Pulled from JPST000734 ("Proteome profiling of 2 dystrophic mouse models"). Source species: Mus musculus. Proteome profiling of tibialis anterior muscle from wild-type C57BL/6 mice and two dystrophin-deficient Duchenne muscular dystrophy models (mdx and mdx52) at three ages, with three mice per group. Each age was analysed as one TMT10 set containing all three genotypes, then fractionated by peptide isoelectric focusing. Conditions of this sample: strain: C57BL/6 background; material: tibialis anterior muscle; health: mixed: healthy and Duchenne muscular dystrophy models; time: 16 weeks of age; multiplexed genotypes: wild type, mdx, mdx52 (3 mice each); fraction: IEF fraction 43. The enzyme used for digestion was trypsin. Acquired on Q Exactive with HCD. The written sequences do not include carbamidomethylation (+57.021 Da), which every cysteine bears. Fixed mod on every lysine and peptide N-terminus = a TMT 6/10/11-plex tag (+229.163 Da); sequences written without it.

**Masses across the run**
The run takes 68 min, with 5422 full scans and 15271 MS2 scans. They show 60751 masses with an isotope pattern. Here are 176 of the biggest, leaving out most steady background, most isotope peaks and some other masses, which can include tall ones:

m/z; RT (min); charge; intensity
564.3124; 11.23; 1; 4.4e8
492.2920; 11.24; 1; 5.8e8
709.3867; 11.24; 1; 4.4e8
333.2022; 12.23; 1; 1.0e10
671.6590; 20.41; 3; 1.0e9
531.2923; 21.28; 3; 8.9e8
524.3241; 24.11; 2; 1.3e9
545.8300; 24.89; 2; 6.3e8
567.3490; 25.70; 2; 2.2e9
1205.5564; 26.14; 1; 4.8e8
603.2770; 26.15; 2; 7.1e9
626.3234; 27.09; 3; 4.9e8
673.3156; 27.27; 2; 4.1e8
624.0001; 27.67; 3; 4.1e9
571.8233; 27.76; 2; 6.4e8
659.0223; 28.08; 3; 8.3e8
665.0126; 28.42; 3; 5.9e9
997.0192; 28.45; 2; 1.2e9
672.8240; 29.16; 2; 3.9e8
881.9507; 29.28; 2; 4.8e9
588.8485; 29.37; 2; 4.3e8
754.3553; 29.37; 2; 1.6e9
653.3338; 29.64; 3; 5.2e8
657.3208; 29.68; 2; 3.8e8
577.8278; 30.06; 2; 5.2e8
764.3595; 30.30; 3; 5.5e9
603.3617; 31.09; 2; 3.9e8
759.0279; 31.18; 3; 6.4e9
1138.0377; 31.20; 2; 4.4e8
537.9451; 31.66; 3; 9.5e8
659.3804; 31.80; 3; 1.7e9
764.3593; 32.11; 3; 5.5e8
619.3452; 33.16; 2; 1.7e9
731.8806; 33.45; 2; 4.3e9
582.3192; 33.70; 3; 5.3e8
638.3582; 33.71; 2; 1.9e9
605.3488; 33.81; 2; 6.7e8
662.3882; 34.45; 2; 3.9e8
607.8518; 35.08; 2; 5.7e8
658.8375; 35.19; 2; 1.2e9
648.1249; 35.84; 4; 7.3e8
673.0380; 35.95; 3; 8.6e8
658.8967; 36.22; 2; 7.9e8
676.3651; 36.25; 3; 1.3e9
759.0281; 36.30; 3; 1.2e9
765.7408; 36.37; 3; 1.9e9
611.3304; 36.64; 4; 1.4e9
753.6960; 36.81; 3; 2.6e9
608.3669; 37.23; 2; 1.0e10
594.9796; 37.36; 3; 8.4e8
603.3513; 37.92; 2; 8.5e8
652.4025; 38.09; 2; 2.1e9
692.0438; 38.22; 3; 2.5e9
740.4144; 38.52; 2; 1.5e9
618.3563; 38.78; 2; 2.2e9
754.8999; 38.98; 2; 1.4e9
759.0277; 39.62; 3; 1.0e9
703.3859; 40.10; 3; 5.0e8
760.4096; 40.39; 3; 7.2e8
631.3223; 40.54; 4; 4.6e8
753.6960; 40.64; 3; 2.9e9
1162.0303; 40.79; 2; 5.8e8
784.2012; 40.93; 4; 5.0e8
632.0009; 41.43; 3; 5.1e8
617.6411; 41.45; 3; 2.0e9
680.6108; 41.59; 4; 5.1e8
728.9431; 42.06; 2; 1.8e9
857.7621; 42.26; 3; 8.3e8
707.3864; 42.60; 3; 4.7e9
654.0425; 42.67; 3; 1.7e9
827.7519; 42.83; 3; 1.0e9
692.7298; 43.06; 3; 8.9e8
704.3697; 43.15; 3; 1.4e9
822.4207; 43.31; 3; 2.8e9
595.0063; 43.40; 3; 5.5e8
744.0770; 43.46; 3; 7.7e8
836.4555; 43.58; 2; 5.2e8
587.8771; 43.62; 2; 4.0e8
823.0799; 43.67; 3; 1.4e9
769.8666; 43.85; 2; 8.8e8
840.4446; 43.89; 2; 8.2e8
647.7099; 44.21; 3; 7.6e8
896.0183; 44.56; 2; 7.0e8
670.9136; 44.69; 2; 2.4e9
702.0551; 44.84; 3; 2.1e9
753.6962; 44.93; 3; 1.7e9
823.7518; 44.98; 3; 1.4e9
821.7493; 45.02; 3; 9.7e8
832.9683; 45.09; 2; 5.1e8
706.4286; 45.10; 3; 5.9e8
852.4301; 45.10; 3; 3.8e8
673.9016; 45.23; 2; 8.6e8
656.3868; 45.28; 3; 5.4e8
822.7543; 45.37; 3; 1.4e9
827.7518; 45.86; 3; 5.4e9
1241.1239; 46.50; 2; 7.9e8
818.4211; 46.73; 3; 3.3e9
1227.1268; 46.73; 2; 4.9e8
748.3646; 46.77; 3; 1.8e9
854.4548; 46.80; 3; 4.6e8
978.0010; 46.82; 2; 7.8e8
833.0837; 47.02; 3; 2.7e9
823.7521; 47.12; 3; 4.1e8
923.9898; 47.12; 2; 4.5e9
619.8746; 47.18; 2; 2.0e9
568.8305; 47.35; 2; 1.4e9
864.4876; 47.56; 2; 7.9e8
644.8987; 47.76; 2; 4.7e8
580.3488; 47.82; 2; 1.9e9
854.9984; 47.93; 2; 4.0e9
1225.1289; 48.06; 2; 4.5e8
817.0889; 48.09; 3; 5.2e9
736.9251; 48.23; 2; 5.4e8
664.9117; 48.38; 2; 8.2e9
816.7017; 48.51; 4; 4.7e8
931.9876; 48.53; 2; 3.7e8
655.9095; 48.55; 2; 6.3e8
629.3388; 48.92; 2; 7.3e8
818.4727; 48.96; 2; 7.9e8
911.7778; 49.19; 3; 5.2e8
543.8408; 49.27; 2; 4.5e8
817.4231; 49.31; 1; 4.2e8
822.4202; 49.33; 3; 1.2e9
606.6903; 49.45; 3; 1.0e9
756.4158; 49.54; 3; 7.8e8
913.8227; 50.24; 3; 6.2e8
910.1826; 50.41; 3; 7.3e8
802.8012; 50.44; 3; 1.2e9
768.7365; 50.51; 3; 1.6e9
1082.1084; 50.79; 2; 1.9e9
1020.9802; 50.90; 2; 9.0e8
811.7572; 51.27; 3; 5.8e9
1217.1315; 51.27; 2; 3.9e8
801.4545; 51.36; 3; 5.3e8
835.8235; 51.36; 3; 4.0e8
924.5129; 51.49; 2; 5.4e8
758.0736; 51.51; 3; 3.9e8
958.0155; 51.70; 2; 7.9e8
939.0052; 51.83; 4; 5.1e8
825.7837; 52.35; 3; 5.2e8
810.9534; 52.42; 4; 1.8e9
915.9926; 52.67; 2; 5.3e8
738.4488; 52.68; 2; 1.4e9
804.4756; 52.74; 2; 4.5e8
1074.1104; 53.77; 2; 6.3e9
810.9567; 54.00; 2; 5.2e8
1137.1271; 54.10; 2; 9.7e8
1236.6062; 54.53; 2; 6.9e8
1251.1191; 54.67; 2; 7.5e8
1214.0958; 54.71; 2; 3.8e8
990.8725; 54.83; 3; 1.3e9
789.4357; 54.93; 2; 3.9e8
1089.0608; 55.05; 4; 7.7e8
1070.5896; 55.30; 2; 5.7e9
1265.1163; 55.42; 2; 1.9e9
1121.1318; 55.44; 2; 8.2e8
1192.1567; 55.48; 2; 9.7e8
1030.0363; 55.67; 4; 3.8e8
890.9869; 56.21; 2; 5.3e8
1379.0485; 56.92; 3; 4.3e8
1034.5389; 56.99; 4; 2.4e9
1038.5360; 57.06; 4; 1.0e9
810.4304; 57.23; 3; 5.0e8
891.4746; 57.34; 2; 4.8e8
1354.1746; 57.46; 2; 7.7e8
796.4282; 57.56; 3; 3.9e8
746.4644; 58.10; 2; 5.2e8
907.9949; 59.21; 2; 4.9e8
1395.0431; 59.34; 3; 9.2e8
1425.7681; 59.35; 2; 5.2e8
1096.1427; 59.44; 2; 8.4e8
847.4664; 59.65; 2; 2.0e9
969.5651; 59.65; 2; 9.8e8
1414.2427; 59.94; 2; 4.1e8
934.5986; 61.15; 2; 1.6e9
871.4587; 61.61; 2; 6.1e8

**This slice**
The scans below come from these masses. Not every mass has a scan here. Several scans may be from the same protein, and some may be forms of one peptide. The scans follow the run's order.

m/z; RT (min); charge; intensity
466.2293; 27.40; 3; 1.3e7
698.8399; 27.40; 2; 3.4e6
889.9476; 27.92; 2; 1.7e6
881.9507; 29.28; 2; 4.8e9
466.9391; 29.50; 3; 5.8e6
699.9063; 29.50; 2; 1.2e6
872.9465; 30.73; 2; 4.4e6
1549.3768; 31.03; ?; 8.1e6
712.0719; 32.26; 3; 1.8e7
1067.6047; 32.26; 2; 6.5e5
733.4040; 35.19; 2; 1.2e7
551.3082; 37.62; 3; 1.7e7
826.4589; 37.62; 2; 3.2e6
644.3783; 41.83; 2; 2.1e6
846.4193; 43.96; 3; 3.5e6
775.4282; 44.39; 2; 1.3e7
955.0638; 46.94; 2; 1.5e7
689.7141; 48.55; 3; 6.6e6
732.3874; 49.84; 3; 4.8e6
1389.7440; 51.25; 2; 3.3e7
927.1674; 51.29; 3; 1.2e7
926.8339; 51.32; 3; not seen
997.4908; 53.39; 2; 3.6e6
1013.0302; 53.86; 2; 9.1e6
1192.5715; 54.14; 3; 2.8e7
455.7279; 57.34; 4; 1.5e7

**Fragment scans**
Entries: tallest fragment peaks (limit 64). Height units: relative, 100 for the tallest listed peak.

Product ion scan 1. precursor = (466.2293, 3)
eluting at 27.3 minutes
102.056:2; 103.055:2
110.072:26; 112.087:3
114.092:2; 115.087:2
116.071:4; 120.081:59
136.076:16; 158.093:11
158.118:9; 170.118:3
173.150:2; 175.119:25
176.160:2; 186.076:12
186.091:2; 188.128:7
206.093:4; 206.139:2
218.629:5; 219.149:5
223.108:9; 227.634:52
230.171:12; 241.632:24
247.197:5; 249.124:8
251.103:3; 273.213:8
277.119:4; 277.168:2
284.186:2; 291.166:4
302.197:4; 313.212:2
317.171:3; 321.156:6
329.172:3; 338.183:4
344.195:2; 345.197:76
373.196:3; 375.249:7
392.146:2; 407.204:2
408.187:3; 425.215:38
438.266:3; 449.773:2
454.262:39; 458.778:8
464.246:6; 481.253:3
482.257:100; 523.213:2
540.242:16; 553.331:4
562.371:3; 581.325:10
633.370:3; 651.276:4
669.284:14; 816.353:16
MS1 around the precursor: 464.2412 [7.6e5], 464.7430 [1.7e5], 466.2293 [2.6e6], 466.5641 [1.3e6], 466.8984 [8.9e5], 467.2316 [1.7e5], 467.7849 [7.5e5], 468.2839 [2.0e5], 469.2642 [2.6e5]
Assignment: DHVFEDSYR
Reliability: near certain, 99%
Peak labels:
175.119 → y1
338.183 → y2
425.215 → y3
540.242 → y4
669.284 → y5
816.353 → y6
345.197 → b1
482.257 → b2
241.632 → b2++
581.325 → b3
291.166 → b3++
158.093 → y1-NH3
321.156 → y2-NH3
407.204 → y3-H2O
408.187 → y3-NH3
523.213 → y4-NH3
651.276 → y5-H2O
464.246 → b2-H2O
454.262 → a2
553.331 → a3
223.108 → internal-SY-CO
249.124 → internal-FE-CO
251.103 → internal-SY
277.119 → internal-FE
392.146 → internal-FED
102.056 → Imm-E
110.072 → Imm-H
112.087 → Imm-R-NH3
120.081 → Imm-F
136.076 → Imm-Y
230.171 → intact tag

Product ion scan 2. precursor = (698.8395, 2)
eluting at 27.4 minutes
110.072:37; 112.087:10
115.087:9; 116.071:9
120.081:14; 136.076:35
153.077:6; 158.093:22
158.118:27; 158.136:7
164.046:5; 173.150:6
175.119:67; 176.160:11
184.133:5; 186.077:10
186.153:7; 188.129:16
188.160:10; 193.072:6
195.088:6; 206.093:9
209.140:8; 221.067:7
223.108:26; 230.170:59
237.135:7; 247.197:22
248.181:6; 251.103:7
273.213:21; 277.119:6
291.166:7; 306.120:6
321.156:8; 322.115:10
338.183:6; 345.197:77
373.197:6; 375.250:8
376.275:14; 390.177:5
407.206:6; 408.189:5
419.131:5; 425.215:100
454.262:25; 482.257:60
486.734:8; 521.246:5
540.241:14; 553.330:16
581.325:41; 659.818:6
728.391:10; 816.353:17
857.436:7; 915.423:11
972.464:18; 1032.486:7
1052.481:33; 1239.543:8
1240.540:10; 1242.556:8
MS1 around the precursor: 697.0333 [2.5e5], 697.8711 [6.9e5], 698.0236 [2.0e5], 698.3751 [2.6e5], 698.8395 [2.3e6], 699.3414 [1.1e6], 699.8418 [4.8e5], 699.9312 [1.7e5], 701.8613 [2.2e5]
Same neutral mass as scan 1, at another charge and at about the same time. Recurring here: scan 1's b1, b2, b3, y1, y2, y3, y4 and y6.
Assignment: DHVFEDSYR
Reliability: near certain, 99%
Peak labels:
175.119 → y1
338.183 → y2
425.215 → y3
540.241 → y4
816.353 → y6
915.423 → y7
1052.481 → y8
345.197 → b1
482.257 → b2
581.325 → b3
728.391 → b4
857.436 → b5
972.464 → b6
486.734 → b6++
158.093 → y1-NH3
321.156 → y2-NH3
407.206 → y3-H2O
408.189 → y3-NH3
521.246 → b7-H2O++
454.262 → a2
553.330 → a3
209.140 → internal-HV-CO
223.108 → internal-SY-CO
237.135 → internal-HV
251.103 → internal-SY
277.119 → internal-FE
110.072 → Imm-H
112.087 → Imm-R-NH3
120.081 → Imm-F
136.076 → Imm-Y
230.170 → intact tag

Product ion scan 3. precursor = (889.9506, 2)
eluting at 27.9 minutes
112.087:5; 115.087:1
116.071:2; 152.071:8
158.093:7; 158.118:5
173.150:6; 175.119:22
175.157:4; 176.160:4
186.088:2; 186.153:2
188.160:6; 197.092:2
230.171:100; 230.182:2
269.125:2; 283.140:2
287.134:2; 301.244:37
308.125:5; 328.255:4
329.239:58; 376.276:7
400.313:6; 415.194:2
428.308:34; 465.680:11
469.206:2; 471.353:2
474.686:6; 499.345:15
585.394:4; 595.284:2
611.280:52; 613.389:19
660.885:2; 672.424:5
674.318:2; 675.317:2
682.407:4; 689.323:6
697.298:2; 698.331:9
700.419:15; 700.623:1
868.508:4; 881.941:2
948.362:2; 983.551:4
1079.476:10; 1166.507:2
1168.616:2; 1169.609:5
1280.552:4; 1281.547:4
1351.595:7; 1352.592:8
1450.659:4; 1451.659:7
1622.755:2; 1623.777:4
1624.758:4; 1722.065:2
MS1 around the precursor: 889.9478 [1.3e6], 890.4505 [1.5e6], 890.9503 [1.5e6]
Assignment: no confident match

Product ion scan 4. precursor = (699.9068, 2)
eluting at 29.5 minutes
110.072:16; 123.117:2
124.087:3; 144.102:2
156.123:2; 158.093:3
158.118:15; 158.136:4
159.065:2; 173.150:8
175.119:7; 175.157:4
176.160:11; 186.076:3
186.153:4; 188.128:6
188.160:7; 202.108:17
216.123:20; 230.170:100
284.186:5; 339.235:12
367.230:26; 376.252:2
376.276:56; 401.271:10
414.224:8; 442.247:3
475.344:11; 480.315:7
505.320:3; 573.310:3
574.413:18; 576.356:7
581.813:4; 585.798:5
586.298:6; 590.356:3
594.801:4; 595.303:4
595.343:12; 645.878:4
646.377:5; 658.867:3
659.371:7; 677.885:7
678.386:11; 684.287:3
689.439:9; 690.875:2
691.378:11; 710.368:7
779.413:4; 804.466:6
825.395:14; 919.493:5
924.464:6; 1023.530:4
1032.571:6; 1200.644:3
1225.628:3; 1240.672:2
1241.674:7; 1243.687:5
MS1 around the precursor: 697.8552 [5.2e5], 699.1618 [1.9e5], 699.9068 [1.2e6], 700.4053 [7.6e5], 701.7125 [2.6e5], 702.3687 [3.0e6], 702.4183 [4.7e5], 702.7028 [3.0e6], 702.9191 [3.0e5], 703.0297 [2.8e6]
Assignment: HLN[Deamidated]DDVVK
Reliability: near certain, 99%
Peak labels:
376.276 → y1
475.344 → y2
574.413 → y3
689.439 → y4
804.466 → y5
919.493 → y6
1032.571 → y7
367.230 → b1
480.315 → b2
595.343 → b3
710.368 → b4
825.395 → b5
924.464 → b6
1023.530 → b7
339.235 → a1
110.072 → Imm-H
230.170 → intact tag

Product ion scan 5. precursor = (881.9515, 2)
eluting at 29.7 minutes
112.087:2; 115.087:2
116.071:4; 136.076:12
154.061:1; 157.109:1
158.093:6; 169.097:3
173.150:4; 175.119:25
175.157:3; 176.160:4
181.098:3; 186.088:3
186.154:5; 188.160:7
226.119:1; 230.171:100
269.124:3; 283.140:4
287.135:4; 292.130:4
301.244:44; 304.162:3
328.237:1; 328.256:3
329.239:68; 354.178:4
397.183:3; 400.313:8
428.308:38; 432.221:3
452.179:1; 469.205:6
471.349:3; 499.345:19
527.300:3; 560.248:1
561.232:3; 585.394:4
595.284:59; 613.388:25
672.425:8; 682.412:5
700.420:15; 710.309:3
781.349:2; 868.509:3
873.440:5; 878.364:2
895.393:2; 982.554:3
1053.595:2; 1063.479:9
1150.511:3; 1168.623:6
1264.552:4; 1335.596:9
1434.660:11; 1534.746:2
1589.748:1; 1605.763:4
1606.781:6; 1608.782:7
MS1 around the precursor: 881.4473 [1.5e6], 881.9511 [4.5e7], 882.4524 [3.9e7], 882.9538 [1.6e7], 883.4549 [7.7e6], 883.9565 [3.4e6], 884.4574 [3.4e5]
Assignment: VVANSPANADYQER
Reliability: near certain, 99%
Peak labels:
175.119 → y1
304.162 → y2
432.221 → y3
595.284 → y4
710.309 → y5
781.349 → y6
895.393 → y7
1063.479 → y9
1150.511 → y10
1264.552 → y11
1335.596 → y12
1434.660 → y13
329.239 → b1
428.308 → b2
499.345 → b3
613.388 → b4
700.420 → b5
868.509 → b7
982.554 → b8
1053.595 → b9
1168.623 → b10
157.109 → y1-H2O
158.093 → y1-NH3
287.135 → y2-NH3
878.364 → y7-NH3
682.412 → b5-H2O
301.244 → a1
400.313 → a2
471.349 → a3
585.394 → a4
672.425 → a5
873.440 → p-NH3++
169.097 → internal-PA
186.088 → internal-AN
283.140 → internal-PAN
292.130 → internal-YQ
354.178 → internal-PANA
469.205 → internal-PANAD
112.087 → Imm-R-NH3
136.076 → Imm-Y
230.171 → intact tag

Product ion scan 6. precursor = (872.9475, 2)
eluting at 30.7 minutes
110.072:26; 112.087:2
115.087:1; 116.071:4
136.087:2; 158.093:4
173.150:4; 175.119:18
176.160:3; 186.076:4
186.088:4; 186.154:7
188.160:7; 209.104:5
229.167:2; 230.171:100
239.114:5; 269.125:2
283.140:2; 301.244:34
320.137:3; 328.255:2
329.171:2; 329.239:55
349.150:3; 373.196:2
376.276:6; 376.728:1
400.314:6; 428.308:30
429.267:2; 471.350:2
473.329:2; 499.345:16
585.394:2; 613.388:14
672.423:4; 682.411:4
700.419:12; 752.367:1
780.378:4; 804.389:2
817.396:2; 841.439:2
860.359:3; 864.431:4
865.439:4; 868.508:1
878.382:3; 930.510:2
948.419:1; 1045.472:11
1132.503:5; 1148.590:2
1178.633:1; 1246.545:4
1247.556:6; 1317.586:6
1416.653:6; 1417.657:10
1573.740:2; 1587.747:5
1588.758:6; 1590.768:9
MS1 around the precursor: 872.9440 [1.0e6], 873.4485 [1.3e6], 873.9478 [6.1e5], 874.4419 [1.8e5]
Assignment: VVANSPANAD[Dehydrated]YQER
Reliability: toss-up, 45%
Could also be: VVANSPANADYQE[Dehydrated]R - toss-up, 40%
Too few site-determining ions to place the modification firmly.
Peak labels, assuming the first:
175.119 → y1
948.419 → y8
1045.472 → y9
1132.503 → y10
1246.545 → y11
1317.586 → y12
1416.653 → y13
329.239 → b1
428.308 → b2
499.345 → b3
613.388 → b4
700.419 → b5
868.508 → b7
158.093 → y1-NH3
860.359 → y7-NH3
682.411 → b5-H2O
301.244 → a1
400.314 → a2
471.350 → a3
585.394 → a4
672.423 → a5
864.431 → p-NH3++
186.088 → internal-AN
283.140 → internal-PAN
112.087 → Imm-R-NH3
230.171 → intact tag

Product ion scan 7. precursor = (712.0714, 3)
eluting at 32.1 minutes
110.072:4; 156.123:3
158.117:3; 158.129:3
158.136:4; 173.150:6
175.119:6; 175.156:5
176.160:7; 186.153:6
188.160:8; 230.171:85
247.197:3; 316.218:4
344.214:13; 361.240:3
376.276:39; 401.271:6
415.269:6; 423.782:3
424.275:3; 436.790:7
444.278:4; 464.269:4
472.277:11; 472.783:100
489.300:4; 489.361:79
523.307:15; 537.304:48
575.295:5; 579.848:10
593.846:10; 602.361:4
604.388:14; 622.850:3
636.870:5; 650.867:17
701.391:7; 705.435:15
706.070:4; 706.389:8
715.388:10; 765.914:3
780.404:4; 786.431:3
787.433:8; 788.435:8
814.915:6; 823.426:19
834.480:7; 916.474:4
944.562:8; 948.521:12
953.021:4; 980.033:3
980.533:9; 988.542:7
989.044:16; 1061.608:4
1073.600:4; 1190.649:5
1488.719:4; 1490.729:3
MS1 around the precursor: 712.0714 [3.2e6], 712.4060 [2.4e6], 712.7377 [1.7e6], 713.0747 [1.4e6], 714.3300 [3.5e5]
Assignment: NQKDEINETDLK
Reliability: near certain, 99%
Peak labels:
376.276 → y1
489.361 → y2
604.388 → y3
705.435 → y4
834.480 → y5
948.521 → y6
1061.608 → y7
1190.649 → y8
344.214 → b1
472.277 → b2
415.269 → b3++
944.562 → b4
472.783 → b4++
1073.600 → b5
537.304 → b5++
593.846 → b6++
650.867 → b7++
715.388 → b8++
765.914 → b9++
823.426 → b10++
464.269 → b4-NH3++
814.915 → b10-NH3++
316.218 → a1
444.278 → a2
706.070 → p-H2O+++
706.389 → p-NH3+++
230.171 → intact tag

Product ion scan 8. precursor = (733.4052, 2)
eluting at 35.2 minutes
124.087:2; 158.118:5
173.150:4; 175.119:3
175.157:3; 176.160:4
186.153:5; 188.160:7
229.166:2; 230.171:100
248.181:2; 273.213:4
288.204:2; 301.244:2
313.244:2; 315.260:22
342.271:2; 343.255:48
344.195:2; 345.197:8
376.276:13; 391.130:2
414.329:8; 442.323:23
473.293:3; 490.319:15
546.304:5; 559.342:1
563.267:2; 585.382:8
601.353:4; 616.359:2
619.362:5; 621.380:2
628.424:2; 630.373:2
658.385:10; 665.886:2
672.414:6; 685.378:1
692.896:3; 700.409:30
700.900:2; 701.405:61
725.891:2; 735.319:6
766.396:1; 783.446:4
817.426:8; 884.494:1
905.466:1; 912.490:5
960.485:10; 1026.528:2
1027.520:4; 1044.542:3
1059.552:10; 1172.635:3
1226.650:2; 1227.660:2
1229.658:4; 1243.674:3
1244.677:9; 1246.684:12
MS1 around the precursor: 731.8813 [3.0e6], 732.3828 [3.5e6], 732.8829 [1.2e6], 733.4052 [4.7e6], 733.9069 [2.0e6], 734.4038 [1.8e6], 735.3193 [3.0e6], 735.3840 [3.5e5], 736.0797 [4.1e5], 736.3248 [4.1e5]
Assignment: LVE[Methyl]DM[Oxidation]ENK
Reliability: very likely, 90%
Peak labels:
376.276 → y1
490.319 → y2
619.362 → y3
766.396 → y4
343.255 → b1
442.323 → b2
585.382 → b3
700.409 → b4
473.293 → y2-NH3
601.353 → y3-H2O
817.426 → y5-CH4SO
960.485 → y6-CH4SO
1059.552 → y7-CH4SO
783.446 → b5-CH4SO
912.490 → b6-CH4SO
1026.528 → b7-CH4SO
315.260 → a1
414.329 → a2
672.414 → a4
701.405 → p-CH4SO++
391.130 → internal-M[Oxidation]EN
230.171 → intact tag

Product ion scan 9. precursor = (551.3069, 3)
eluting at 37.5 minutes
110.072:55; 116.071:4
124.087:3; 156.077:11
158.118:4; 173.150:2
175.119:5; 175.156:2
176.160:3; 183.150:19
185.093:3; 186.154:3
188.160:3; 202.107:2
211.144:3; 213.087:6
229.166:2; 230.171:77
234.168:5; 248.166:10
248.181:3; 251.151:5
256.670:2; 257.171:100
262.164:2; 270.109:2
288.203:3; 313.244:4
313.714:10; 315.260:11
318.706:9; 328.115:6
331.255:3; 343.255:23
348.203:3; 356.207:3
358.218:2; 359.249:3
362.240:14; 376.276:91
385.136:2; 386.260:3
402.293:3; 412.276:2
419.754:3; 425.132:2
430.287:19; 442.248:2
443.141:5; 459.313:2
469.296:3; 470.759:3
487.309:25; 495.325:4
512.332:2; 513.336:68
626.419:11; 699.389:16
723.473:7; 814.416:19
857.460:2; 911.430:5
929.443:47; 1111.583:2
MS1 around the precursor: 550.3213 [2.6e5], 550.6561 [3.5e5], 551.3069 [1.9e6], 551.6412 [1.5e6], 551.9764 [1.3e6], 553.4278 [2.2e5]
Assignment: LSGPDDDPLHK
Reliability: near certain, 99%
Peak labels:
376.276 → y1
513.336 → y2
257.171 → y2++
626.419 → y3
313.714 → y3++
723.473 → y4
362.240 → y4++
419.754 → y5++
343.255 → b1
430.287 → b2
487.309 → b3
699.389 → b5
814.416 → b6
929.443 → b7
359.249 → y1-NH3
495.325 → y2-H2O
412.276 → b2-H2O
469.296 → b3-H2O
911.430 → b7-H2O
315.260 → a1
402.293 → a2
459.313 → a3
183.150 → internal-PL-CO
185.093 → internal-PD-CO
211.144 → internal-PL
213.087 → internal-PD
251.151 → internal-LH
270.109 → internal-GPD
328.115 → internal-PDD
348.203 → internal-PLH
385.136 → internal-GPDD
443.141 → internal-PDDD
110.072 → Imm-H
230.171 → intact tag

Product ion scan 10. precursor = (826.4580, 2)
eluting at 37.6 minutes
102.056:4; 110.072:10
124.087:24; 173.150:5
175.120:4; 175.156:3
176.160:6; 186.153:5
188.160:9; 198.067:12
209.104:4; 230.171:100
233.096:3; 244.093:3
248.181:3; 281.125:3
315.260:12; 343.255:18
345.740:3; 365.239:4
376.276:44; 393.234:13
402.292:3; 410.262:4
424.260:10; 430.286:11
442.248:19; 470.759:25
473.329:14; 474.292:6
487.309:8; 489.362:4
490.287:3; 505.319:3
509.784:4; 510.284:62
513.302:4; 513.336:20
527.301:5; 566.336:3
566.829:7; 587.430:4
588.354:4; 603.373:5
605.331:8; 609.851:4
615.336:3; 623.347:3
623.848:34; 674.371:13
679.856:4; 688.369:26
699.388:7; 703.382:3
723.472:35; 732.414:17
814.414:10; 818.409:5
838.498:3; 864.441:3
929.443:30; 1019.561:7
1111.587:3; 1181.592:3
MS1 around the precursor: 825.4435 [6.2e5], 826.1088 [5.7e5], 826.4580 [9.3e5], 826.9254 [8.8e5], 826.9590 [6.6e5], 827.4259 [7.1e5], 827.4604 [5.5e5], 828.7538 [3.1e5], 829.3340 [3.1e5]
The same neutral mass as scan 9, in a different charge state and at about the same time. Recurring here: that scan's b2, b3, b5, b6, b7, y1, y2 and y4.
Assignment: LSGPDDDPLHK
Reliability: near certain, 99%
Peak labels:
376.276 → y1
513.336 → y2
723.472 → y4
838.498 → y5
343.255 → b1
430.286 → b2
487.309 → b3
699.388 → b5
814.414 → b6
929.443 → b7
315.260 → a1
402.292 → a2
110.072 → Imm-H
230.171 → intact tag

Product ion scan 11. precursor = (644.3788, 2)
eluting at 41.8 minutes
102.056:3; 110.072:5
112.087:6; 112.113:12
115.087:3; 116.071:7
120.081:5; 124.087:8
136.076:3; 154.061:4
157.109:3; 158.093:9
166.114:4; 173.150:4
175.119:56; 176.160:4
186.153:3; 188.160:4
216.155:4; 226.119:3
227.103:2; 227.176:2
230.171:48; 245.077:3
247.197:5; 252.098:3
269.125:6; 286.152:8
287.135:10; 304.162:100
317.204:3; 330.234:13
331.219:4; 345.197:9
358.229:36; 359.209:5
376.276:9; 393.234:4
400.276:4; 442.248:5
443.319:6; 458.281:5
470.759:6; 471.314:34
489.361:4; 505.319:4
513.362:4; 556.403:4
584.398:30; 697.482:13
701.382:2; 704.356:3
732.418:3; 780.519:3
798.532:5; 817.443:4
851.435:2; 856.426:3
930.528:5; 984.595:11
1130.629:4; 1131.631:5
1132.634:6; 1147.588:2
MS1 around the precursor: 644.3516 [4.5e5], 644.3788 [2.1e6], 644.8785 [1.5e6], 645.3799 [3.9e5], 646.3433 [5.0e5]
Assignment: no peptide assigned

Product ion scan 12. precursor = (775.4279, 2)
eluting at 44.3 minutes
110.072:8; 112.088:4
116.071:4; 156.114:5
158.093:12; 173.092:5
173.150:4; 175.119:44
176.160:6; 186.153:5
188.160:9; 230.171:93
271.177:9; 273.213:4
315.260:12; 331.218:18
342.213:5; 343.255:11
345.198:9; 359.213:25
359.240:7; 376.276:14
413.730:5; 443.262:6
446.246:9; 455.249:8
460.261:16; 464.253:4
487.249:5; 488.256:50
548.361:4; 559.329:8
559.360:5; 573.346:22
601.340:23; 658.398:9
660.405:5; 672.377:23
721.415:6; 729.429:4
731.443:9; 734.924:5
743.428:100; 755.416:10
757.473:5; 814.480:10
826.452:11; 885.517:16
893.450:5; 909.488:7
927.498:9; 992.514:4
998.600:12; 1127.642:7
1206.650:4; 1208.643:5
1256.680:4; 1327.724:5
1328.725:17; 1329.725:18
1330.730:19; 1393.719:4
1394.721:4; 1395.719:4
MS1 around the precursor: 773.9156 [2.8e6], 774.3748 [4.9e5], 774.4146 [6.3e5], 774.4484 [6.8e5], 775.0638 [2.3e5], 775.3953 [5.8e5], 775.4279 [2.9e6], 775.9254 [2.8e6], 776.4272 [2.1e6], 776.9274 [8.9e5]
Assignment: EEIAM[Oxidation]ATVTALR
Reliability: near certain, 99%
Peak labels:
175.119 → y1
359.240 → y3
559.360 → y5
660.405 → y6
731.443 → y7
359.213 → b1
488.256 → b2
601.340 → b3
672.377 → b4
158.093 → y1-NH3
271.177 → y2-NH3
342.213 → y3-NH3
443.262 → y4-NH3
814.480 → y8-CH4SO
885.517 → y9-CH4SO
998.600 → y10-CH4SO
1127.642 → y11-CH4SO
755.416 → b5-CH4SO
826.452 → b6-CH4SO
927.498 → b7-CH4SO
331.218 → a1
460.261 → a2
573.346 → a3
743.428 → p-CH4SO++
112.088 → Imm-R-NH3
230.171 → intact tag

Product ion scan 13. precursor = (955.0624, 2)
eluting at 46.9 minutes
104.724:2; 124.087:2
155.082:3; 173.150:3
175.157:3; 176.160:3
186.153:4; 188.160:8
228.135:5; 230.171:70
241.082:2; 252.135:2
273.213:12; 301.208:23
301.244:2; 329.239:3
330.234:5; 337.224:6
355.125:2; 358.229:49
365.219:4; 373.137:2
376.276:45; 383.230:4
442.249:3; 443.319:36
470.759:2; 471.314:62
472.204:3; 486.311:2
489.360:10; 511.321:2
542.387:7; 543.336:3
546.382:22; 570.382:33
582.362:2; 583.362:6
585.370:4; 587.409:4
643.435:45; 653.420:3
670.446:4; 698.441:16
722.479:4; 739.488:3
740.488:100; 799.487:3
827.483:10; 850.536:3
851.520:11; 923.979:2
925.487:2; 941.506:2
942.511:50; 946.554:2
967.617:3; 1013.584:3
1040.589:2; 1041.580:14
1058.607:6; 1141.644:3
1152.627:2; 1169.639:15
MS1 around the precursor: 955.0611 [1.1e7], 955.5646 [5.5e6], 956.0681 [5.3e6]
Assignment: AGIVQEDVQPPGLK
Reliability: near certain, 99%
Peak labels:
376.276 → y1
489.360 → y2
546.382 → y3
643.435 → y4
740.488 → y5
967.617 → y7
301.208 → b1
358.229 → b2
471.314 → b3
570.382 → b4
698.441 → b5
827.483 → b6
942.511 → b7
1041.580 → b8
1169.639 → b9
851.520 → y6-NH3
925.487 → b7-NH3
273.213 → a1
330.234 → a2
443.319 → a3
542.387 → a4
670.446 → a5
799.487 → a6
1013.584 → a8
1141.644 → a9
946.554 → p-NH3++
155.082 → internal-PG
228.135 → internal-VQ
252.135 → internal-PPG
355.125 → internal-QED-H2O
365.219 → internal-PPGL
373.137 → internal-QED
472.204 → internal-VQED
230.171 → intact tag

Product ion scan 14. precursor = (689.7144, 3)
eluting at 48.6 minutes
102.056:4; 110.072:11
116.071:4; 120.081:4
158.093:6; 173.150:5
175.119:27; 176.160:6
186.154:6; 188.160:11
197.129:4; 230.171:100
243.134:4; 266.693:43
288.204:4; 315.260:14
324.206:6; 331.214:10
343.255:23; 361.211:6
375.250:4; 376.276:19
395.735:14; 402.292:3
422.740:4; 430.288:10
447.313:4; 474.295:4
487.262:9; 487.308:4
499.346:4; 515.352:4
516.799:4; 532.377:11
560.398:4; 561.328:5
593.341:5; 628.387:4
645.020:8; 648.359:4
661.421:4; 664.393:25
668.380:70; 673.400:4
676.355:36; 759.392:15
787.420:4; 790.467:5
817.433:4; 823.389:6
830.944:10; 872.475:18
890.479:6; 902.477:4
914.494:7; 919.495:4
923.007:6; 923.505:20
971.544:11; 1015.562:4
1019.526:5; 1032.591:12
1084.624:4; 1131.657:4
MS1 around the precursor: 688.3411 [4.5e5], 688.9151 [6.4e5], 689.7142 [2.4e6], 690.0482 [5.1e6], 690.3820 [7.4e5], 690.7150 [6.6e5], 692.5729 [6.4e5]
Assignment: LSMDM[Oxidation]LVLEEEKR
Reliability: near certain, 99%
Peak labels:
175.119 → y1
532.377 → y2
266.693 → y2++
661.421 → y3
331.214 → y3++
790.467 → y4
395.735 → y4++
1032.591 → y6
516.799 → y6++
1131.657 → y7
343.255 → b1
430.288 → b2
561.328 → b3
676.355 → b4
823.389 → b5
158.093 → y1-NH3
515.352 → y2-NH3
902.477 → y5-NH3
1015.562 → y6-NH3
759.392 → b5-CH4SO
872.475 → b6-CH4SO
971.544 → b7-CH4SO
1084.624 → b8-CH4SO
315.260 → a1
402.292 → a2
648.359 → a4
668.380 → p-CH4SO+++
102.056 → Imm-E
230.171 → intact tag

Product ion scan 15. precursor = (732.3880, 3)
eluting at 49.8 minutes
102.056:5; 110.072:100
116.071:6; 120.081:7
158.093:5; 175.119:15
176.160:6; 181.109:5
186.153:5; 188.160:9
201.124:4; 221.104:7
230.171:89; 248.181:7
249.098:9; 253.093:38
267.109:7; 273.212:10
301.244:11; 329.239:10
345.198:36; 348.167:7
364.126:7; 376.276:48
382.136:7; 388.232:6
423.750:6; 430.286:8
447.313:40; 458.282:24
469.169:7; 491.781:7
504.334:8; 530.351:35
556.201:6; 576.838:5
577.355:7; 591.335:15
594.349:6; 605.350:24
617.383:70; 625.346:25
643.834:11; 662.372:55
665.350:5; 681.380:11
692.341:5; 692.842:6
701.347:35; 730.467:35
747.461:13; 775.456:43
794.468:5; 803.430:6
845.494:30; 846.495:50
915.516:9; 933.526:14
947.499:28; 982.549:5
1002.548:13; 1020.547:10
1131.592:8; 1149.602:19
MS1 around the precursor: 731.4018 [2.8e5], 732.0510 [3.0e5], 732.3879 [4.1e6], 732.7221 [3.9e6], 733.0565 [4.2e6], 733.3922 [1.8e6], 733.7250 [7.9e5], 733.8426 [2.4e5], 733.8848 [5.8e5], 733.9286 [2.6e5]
Assignment: DLFGLASSEHDLSM[Oxidation]AK
Reliability: near certain, 99%
Peak labels:
376.276 → y1
447.313 → y2
594.349 → y3
681.380 → y4
794.468 → y5
345.198 → b1
458.282 → b2
605.350 → b3
662.372 → b4
775.456 → b5
846.495 → b6
933.526 → b7
1149.602 → b9
643.834 → b10++
701.347 → b11++
530.351 → y3-CH4SO
617.383 → y4-CH4SO
730.467 → y5-CH4SO
845.494 → y6-CH4SO
982.549 → y7-CH4SO
915.516 → b7-H2O
1002.548 → b8-H2O
1131.592 → b9-H2O
692.341 → b11-H2O++
430.286 → a2
577.355 → a3
747.461 → a5
201.124 → internal-LS
249.098 → internal-EH-H2O
253.093 → internal-HD
267.109 → internal-EH
364.126 → internal-EHD-H2O
382.136 → internal-EHD
469.169 → internal-SEHD
102.056 → Imm-E
110.072 → Imm-H
120.081 → Imm-F
230.171 → intact tag
692.842 → b11-H2O++ iso1

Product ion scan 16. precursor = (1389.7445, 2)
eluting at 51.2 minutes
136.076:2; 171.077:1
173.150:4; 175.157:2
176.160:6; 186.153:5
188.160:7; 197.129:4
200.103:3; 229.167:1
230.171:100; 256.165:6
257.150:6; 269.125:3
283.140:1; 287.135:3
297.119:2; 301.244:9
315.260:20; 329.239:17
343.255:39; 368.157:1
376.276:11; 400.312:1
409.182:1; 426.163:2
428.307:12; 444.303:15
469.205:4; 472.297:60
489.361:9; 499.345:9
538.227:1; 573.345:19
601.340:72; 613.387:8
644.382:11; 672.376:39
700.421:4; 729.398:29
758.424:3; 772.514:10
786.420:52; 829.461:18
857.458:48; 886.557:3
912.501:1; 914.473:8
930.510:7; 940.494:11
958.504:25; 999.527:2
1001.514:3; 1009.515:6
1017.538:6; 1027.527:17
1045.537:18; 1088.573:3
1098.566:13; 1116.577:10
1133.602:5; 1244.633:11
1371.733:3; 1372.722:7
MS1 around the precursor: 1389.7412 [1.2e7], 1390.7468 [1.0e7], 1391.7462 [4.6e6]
Relative to scan 5, this peptide measures about 1015.59 Da heavier. Shared peaks include that scan's b1, b2, b3, b4 and b5.
Assignment: VVANSPANADYQ[Deamidated]ERFNPSVLK
Reliability: toss-up, 55%
Could also be: VVANSPAN[Deamidated]ADYQERFNPSVLK - long shot, 20%; VVANSPANADYQERFNPSVLK picked at isotope +1 - long shot, 5%
Either deamidation, or the instrument picked a heavier isotope.
Peak labels, assuming the first:
376.276 → y1
489.361 → y2
772.514 → y5
886.557 → y6
329.239 → b1
428.307 → b2
499.345 → b3
613.387 → b4
700.421 → b5
301.244 → a1
400.312 → a2
136.076 → Imm-Y
230.171 → intact tag

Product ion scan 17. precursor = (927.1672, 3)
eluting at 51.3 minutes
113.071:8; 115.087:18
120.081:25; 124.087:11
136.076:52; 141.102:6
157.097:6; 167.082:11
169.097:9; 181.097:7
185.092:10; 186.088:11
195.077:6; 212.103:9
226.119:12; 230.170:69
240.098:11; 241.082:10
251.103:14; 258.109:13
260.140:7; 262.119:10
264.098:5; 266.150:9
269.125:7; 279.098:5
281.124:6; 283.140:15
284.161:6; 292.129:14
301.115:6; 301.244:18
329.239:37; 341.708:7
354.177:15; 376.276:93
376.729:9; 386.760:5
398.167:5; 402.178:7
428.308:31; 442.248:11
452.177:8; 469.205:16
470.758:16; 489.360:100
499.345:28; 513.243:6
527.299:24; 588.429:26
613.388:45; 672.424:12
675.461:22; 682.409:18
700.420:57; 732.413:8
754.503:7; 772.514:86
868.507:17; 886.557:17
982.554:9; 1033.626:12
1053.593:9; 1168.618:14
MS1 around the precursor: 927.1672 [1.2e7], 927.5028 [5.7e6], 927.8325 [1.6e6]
Assignment: VVANSPANADYQ[Deamidated]ERFNPSVLK picked at isotope +1
Reliability: likely, 80%
Could also be: VVANSPANADYQERFNPSVLK picked at isotope +2 - long shot, 10%
Either deamidation, or the instrument picked a heavier isotope.
Peak labels, assuming the first:
376.276 → y1
489.360 → y2
588.429 → y3
675.461 → y4
772.514 → y5
386.760 → y5++
886.557 → y6
1033.626 → y7
329.239 → b1
428.308 → b2
499.345 → b3
613.388 → b4
700.420 → b5
868.507 → b7
982.554 → b8
1053.593 → b9
1168.618 → b10
754.503 → y5-H2O
682.409 → b5-H2O
301.244 → a1
672.424 → a5
141.102 → internal-PA-CO
157.097 → internal-SP-CO
167.082 → internal-SP-H2O
169.097 → internal-PA
185.092 → internal-SP
186.088 → internal-AN
212.103 → internal-NP
251.103 → internal-DY-CO
262.119 → internal-FN
266.150 → internal-PSV-H2O
279.098 → internal-DY
283.140 → internal-PAN
284.161 → internal-PSV
301.115 → internal-NAD
354.177 → internal-PANA
469.205 → internal-PANAD
120.081 → Imm-F
136.076 → Imm-Y
230.170 → intact tag

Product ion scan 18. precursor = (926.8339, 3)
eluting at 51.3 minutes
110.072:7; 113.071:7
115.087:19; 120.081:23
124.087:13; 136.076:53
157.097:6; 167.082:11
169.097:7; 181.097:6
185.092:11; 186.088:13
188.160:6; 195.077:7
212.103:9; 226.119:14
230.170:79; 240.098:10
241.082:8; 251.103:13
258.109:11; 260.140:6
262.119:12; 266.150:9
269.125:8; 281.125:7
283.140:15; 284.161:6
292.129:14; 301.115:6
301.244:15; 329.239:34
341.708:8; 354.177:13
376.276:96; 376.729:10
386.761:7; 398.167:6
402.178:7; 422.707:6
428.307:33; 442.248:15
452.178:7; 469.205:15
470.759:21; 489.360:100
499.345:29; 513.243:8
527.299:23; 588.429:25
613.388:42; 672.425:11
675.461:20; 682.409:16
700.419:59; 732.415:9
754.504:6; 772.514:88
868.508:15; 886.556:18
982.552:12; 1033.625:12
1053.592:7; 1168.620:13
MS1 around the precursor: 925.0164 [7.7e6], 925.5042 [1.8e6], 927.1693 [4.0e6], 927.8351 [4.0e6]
Against scan 5, the neutral mass is about 1015.59 Da heavier. Recurring here: that scan's b2, b3, b4, b5, b7, b8, b9 and b10.
Assignment: VVANSPANADYQ[Deamidated]ERFNPSVLK
Reliability: likely, 80%
Could also be: VVANSPANADYQERFNPSVLK picked at isotope +1 - long shot, 10%
Either deamidation, or the instrument picked a heavier isotope.
Peak labels, assuming the first:
376.276 → y1
489.360 → y2
588.429 → y3
675.461 → y4
772.514 → y5
386.761 → y5++
886.556 → y6
1033.625 → y7
329.239 → b1
428.307 → b2
499.345 → b3
613.388 → b4
700.419 → b5
868.508 → b7
982.552 → b8
1053.592 → b9
1168.620 → b10
754.504 → y5-H2O
682.409 → b5-H2O
301.244 → a1
672.425 → a5
157.097 → internal-SP-CO
167.082 → internal-SP-H2O
169.097 → internal-PA
185.092 → internal-SP
186.088 → internal-AN
212.103 → internal-NP
262.119 → internal-FN
266.150 → internal-PSV-H2O
283.140 → internal-PAN
284.161 → internal-PSV
301.115 → internal-NAD
354.177 → internal-PANA
469.205 → internal-PANAD
120.081 → Imm-F
136.076 → Imm-Y
230.170 → intact tag

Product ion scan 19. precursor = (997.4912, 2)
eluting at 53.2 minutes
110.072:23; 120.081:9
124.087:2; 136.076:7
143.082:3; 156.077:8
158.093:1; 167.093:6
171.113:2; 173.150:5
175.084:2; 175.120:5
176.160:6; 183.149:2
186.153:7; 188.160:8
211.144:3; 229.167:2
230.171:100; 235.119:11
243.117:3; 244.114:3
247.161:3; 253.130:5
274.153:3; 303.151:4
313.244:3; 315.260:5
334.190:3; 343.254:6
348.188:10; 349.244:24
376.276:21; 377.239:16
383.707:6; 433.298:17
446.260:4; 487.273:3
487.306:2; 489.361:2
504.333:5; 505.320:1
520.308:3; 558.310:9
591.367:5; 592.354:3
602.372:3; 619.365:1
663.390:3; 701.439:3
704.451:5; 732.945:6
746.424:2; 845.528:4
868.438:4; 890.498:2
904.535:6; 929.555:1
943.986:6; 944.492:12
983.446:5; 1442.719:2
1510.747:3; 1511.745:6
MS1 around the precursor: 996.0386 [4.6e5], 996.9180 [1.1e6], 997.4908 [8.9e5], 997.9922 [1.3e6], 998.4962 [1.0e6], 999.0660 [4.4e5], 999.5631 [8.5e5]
Assignment: unassigned

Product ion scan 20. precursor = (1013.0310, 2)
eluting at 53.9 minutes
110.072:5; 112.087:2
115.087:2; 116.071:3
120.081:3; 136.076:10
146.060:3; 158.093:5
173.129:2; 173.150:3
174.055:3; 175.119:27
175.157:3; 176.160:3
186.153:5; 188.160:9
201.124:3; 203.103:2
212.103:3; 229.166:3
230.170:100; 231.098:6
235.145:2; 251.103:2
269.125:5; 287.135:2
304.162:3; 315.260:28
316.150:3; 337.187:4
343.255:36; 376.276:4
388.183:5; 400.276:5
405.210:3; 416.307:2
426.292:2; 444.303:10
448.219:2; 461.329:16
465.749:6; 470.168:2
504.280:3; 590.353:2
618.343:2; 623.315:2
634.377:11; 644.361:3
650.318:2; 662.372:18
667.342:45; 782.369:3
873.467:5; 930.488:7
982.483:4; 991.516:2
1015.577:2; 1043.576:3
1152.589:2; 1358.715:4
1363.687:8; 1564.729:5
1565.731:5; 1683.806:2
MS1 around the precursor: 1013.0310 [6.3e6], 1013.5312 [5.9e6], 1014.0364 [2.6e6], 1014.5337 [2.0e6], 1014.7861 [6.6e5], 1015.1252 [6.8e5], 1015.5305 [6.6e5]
Assignment: ITW[Dioxidation]PNGLTVDYVTER
Reliability: very likely, 90%
Peak labels:
175.119 → y1
304.162 → y2
405.210 → y3
504.280 → y4
667.342 → y5
782.369 → y6
982.483 → y8
1152.589 → y10
1363.687 → y12
343.255 → b1
444.303 → b2
662.372 → b3
873.467 → b5
930.488 → b6
1043.576 → b7
1358.715 → b10
158.093 → y1-NH3
287.135 → y2-NH3
388.183 → y3-NH3
650.318 → y5-NH3
1564.729 → y13-NH3
426.292 → b2-H2O
644.361 → b3-H2O
315.260 → a1
416.307 → a2
634.377 → a3
1015.577 → a7
173.129 → internal-TV-CO
201.124 → internal-TV
203.103 → internal-TE-CO
212.103 → internal-PN
231.098 → internal-TE
269.125 → internal-PNG
316.150 → internal-TVD
112.087 → Imm-R-NH3
136.076 → Imm-Y
230.170 → intact tag
1565.731 → y13-NH3 iso1

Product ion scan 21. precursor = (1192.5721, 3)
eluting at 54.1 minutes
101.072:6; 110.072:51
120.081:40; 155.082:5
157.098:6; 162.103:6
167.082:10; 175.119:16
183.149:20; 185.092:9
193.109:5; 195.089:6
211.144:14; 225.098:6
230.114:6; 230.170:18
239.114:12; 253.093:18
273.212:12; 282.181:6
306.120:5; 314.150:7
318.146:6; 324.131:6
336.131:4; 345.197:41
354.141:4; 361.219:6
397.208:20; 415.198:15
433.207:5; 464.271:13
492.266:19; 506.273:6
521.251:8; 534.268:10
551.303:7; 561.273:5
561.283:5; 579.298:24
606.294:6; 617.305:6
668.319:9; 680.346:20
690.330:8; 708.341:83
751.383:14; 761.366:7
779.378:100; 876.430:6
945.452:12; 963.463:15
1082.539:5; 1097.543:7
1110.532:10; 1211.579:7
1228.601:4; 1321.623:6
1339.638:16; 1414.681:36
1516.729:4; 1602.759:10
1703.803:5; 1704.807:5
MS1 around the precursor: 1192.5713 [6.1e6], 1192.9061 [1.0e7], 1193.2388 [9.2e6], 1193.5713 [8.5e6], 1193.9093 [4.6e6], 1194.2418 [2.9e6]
Assignment: DFSEAPSFTQPLADHTSTPGYSTQLFCSVR
Reliability: near certain, 99%
Peak labels:
175.119 → y1
361.219 → y3
521.251 → y4
668.319 → y5
1097.543 → y9
1414.681 → y12
1602.759 → y14
1703.803 → y15
345.197 → b1
492.266 → b2
579.298 → b3
708.341 → b4
779.378 → b5
876.430 → b6
963.463 → b7
1110.532 → b8
1211.579 → b9
1339.638 → b10
561.283 → b3-H2O
690.330 → b4-H2O
761.366 → b5-H2O
945.452 → b7-H2O
1321.623 → b10-H2O
464.271 → a2
551.303 → a3
680.346 → a4
751.383 → a5
1082.539 → a8
155.082 → internal-PG
157.098 → internal-PS-CO
167.082 → internal-PS-H2O
183.149 → internal-PL-CO
185.092 → internal-PS
211.144 → internal-PL
225.098 → internal-DH-CO
230.114 → internal-TQ
239.114 → internal-HT
253.093 → internal-DH
282.181 → internal-PLA
318.146 → internal-PGY
324.131 → internal-ADH
336.131 → internal-DHT-H2O
354.141 → internal-DHT
397.208 → internal-PLAD
433.207 → internal-PSFT
534.268 → internal-PLADH
101.072 → Imm-Q
110.072 → Imm-H
120.081 → Imm-F
230.170 → intact tag
1704.807 → y15 iso1

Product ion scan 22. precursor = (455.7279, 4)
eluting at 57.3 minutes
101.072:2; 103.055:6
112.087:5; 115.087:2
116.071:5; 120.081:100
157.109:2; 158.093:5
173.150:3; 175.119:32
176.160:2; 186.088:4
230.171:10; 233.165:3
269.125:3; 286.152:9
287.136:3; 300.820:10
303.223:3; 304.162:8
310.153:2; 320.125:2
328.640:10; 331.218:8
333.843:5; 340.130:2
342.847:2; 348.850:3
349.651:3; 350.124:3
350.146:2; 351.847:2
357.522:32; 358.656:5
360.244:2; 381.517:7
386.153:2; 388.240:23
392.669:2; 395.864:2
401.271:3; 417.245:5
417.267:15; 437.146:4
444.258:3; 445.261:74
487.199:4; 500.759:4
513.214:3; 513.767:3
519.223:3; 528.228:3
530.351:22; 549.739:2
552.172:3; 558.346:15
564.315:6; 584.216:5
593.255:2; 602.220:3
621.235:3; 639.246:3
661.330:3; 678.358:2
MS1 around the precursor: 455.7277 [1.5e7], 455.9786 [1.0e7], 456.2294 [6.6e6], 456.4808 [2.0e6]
Assignment: TGGLFGQVDNFLER plus a calcium ion in place of two protons (+37.947 Da), site not determined
Reliability: very likely, 90%
Peak labels:
175.119 → y1
304.162 → y2
417.245 → y3
564.315 → y4
678.358 → y5
331.218 → b1
388.240 → b2
445.261 → b3
558.346 → b4
157.109 → y1-H2O
158.093 → y1-NH3
286.152 → y2-H2O
287.136 → y2-NH3
661.330 → y5-NH3
303.223 → a1
360.244 → a2
417.267 → a3
530.351 → a4
186.088 → internal-GQ
101.072 → Imm-Q
112.087 → Imm-R-NH3
120.081 → Imm-F
230.171 → intact tag

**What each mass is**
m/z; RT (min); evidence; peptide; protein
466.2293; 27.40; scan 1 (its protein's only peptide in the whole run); DHVFEDSYR; Huwe1 (rests on one peptide)
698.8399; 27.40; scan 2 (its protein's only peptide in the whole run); DHVFEDSYR; Huwe1 (rests on one peptide)
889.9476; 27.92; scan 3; unlabelled; -
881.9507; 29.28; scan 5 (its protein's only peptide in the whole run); VVANSPANADYQER; Ldb3 (or a close relative) (rests on one peptide)
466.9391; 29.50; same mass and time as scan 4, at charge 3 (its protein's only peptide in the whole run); HLN[Deamidated]DDVVK; Cav1 (rests on one peptide)
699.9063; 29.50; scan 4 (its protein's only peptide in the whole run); HLN[Deamidated]DDVVK; Cav1 (rests on one peptide)
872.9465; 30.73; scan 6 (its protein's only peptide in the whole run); VVANSPANAD[Dehydrated]YQER (site uncertain); Ldb3 (or a close relative) (rests on one peptide)
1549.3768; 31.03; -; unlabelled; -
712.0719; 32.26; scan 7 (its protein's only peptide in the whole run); NQKDEINETDLK; Slc3a2 (rests on one peptide)
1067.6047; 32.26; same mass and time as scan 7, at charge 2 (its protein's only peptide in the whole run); NQKDEINETDLK; Slc3a2 (rests on one peptide)
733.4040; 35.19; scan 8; LVE[Methyl]DM[Oxidation]ENK; Capzb
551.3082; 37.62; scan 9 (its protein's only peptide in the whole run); LSGPDDDPLHK; Dpp9 (rests on one peptide)
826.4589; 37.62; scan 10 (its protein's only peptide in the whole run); LSGPDDDPLHK; Dpp9 (rests on one peptide)
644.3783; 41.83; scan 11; unlabelled; -
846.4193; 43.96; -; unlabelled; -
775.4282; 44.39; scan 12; EEIAM[Oxidation]ATVTALR; Aldoa (or a close relative)
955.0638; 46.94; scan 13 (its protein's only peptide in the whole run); AGIVQEDVQPPGLK; Smim20 (rests on one peptide)
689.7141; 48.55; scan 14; LSMDM[Oxidation]LVLEEEKR; Ankrd2
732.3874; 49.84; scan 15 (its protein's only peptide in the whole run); DLFGLASSEHDLSM[Oxidation]AK; Appl2 (rests on one peptide)
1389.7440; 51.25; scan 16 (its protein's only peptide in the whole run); VVANSPANADYQ[Deamidated]ERFNPSVLK (uncertain); Ldb3 (or a close relative), if the peptide is right (rests on one peptide)
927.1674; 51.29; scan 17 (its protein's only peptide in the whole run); VVANSPANADYQ[Deamidated]ERFNPSVLK picked at isotope +1 (uncertain); Ldb3 (or a close relative) (rests on one peptide)
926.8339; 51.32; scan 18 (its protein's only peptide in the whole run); VVANSPANADYQ[Deamidated]ERFNPSVLK (uncertain); Ldb3 (or a close relative) (rests on one peptide)
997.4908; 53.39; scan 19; unlabelled; -
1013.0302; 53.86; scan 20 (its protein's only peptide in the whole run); ITW[Dioxidation]PNGLTVDYVTER; Lrp1 (rests on one peptide)
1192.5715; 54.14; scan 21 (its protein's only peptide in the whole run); DFSEAPSFTQPLADHTSTPGYSTQLFCSVR; Mybph (rests on one peptide)
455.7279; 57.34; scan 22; TGGLFGQVDNFLER with a calcium ion in place of two protons (+37.947 Da); the site is not settled; Cacna1s

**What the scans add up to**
- Scans 5, 6, 17 and 18: 2 peptides of Isoform 2 of LIM domain-binding protein 3 (Ldb3, Q9JKS4-2). These scans cover residues 108-128 of its 684 residues. Each could also come from a close relative. Scan 16 may belong here too.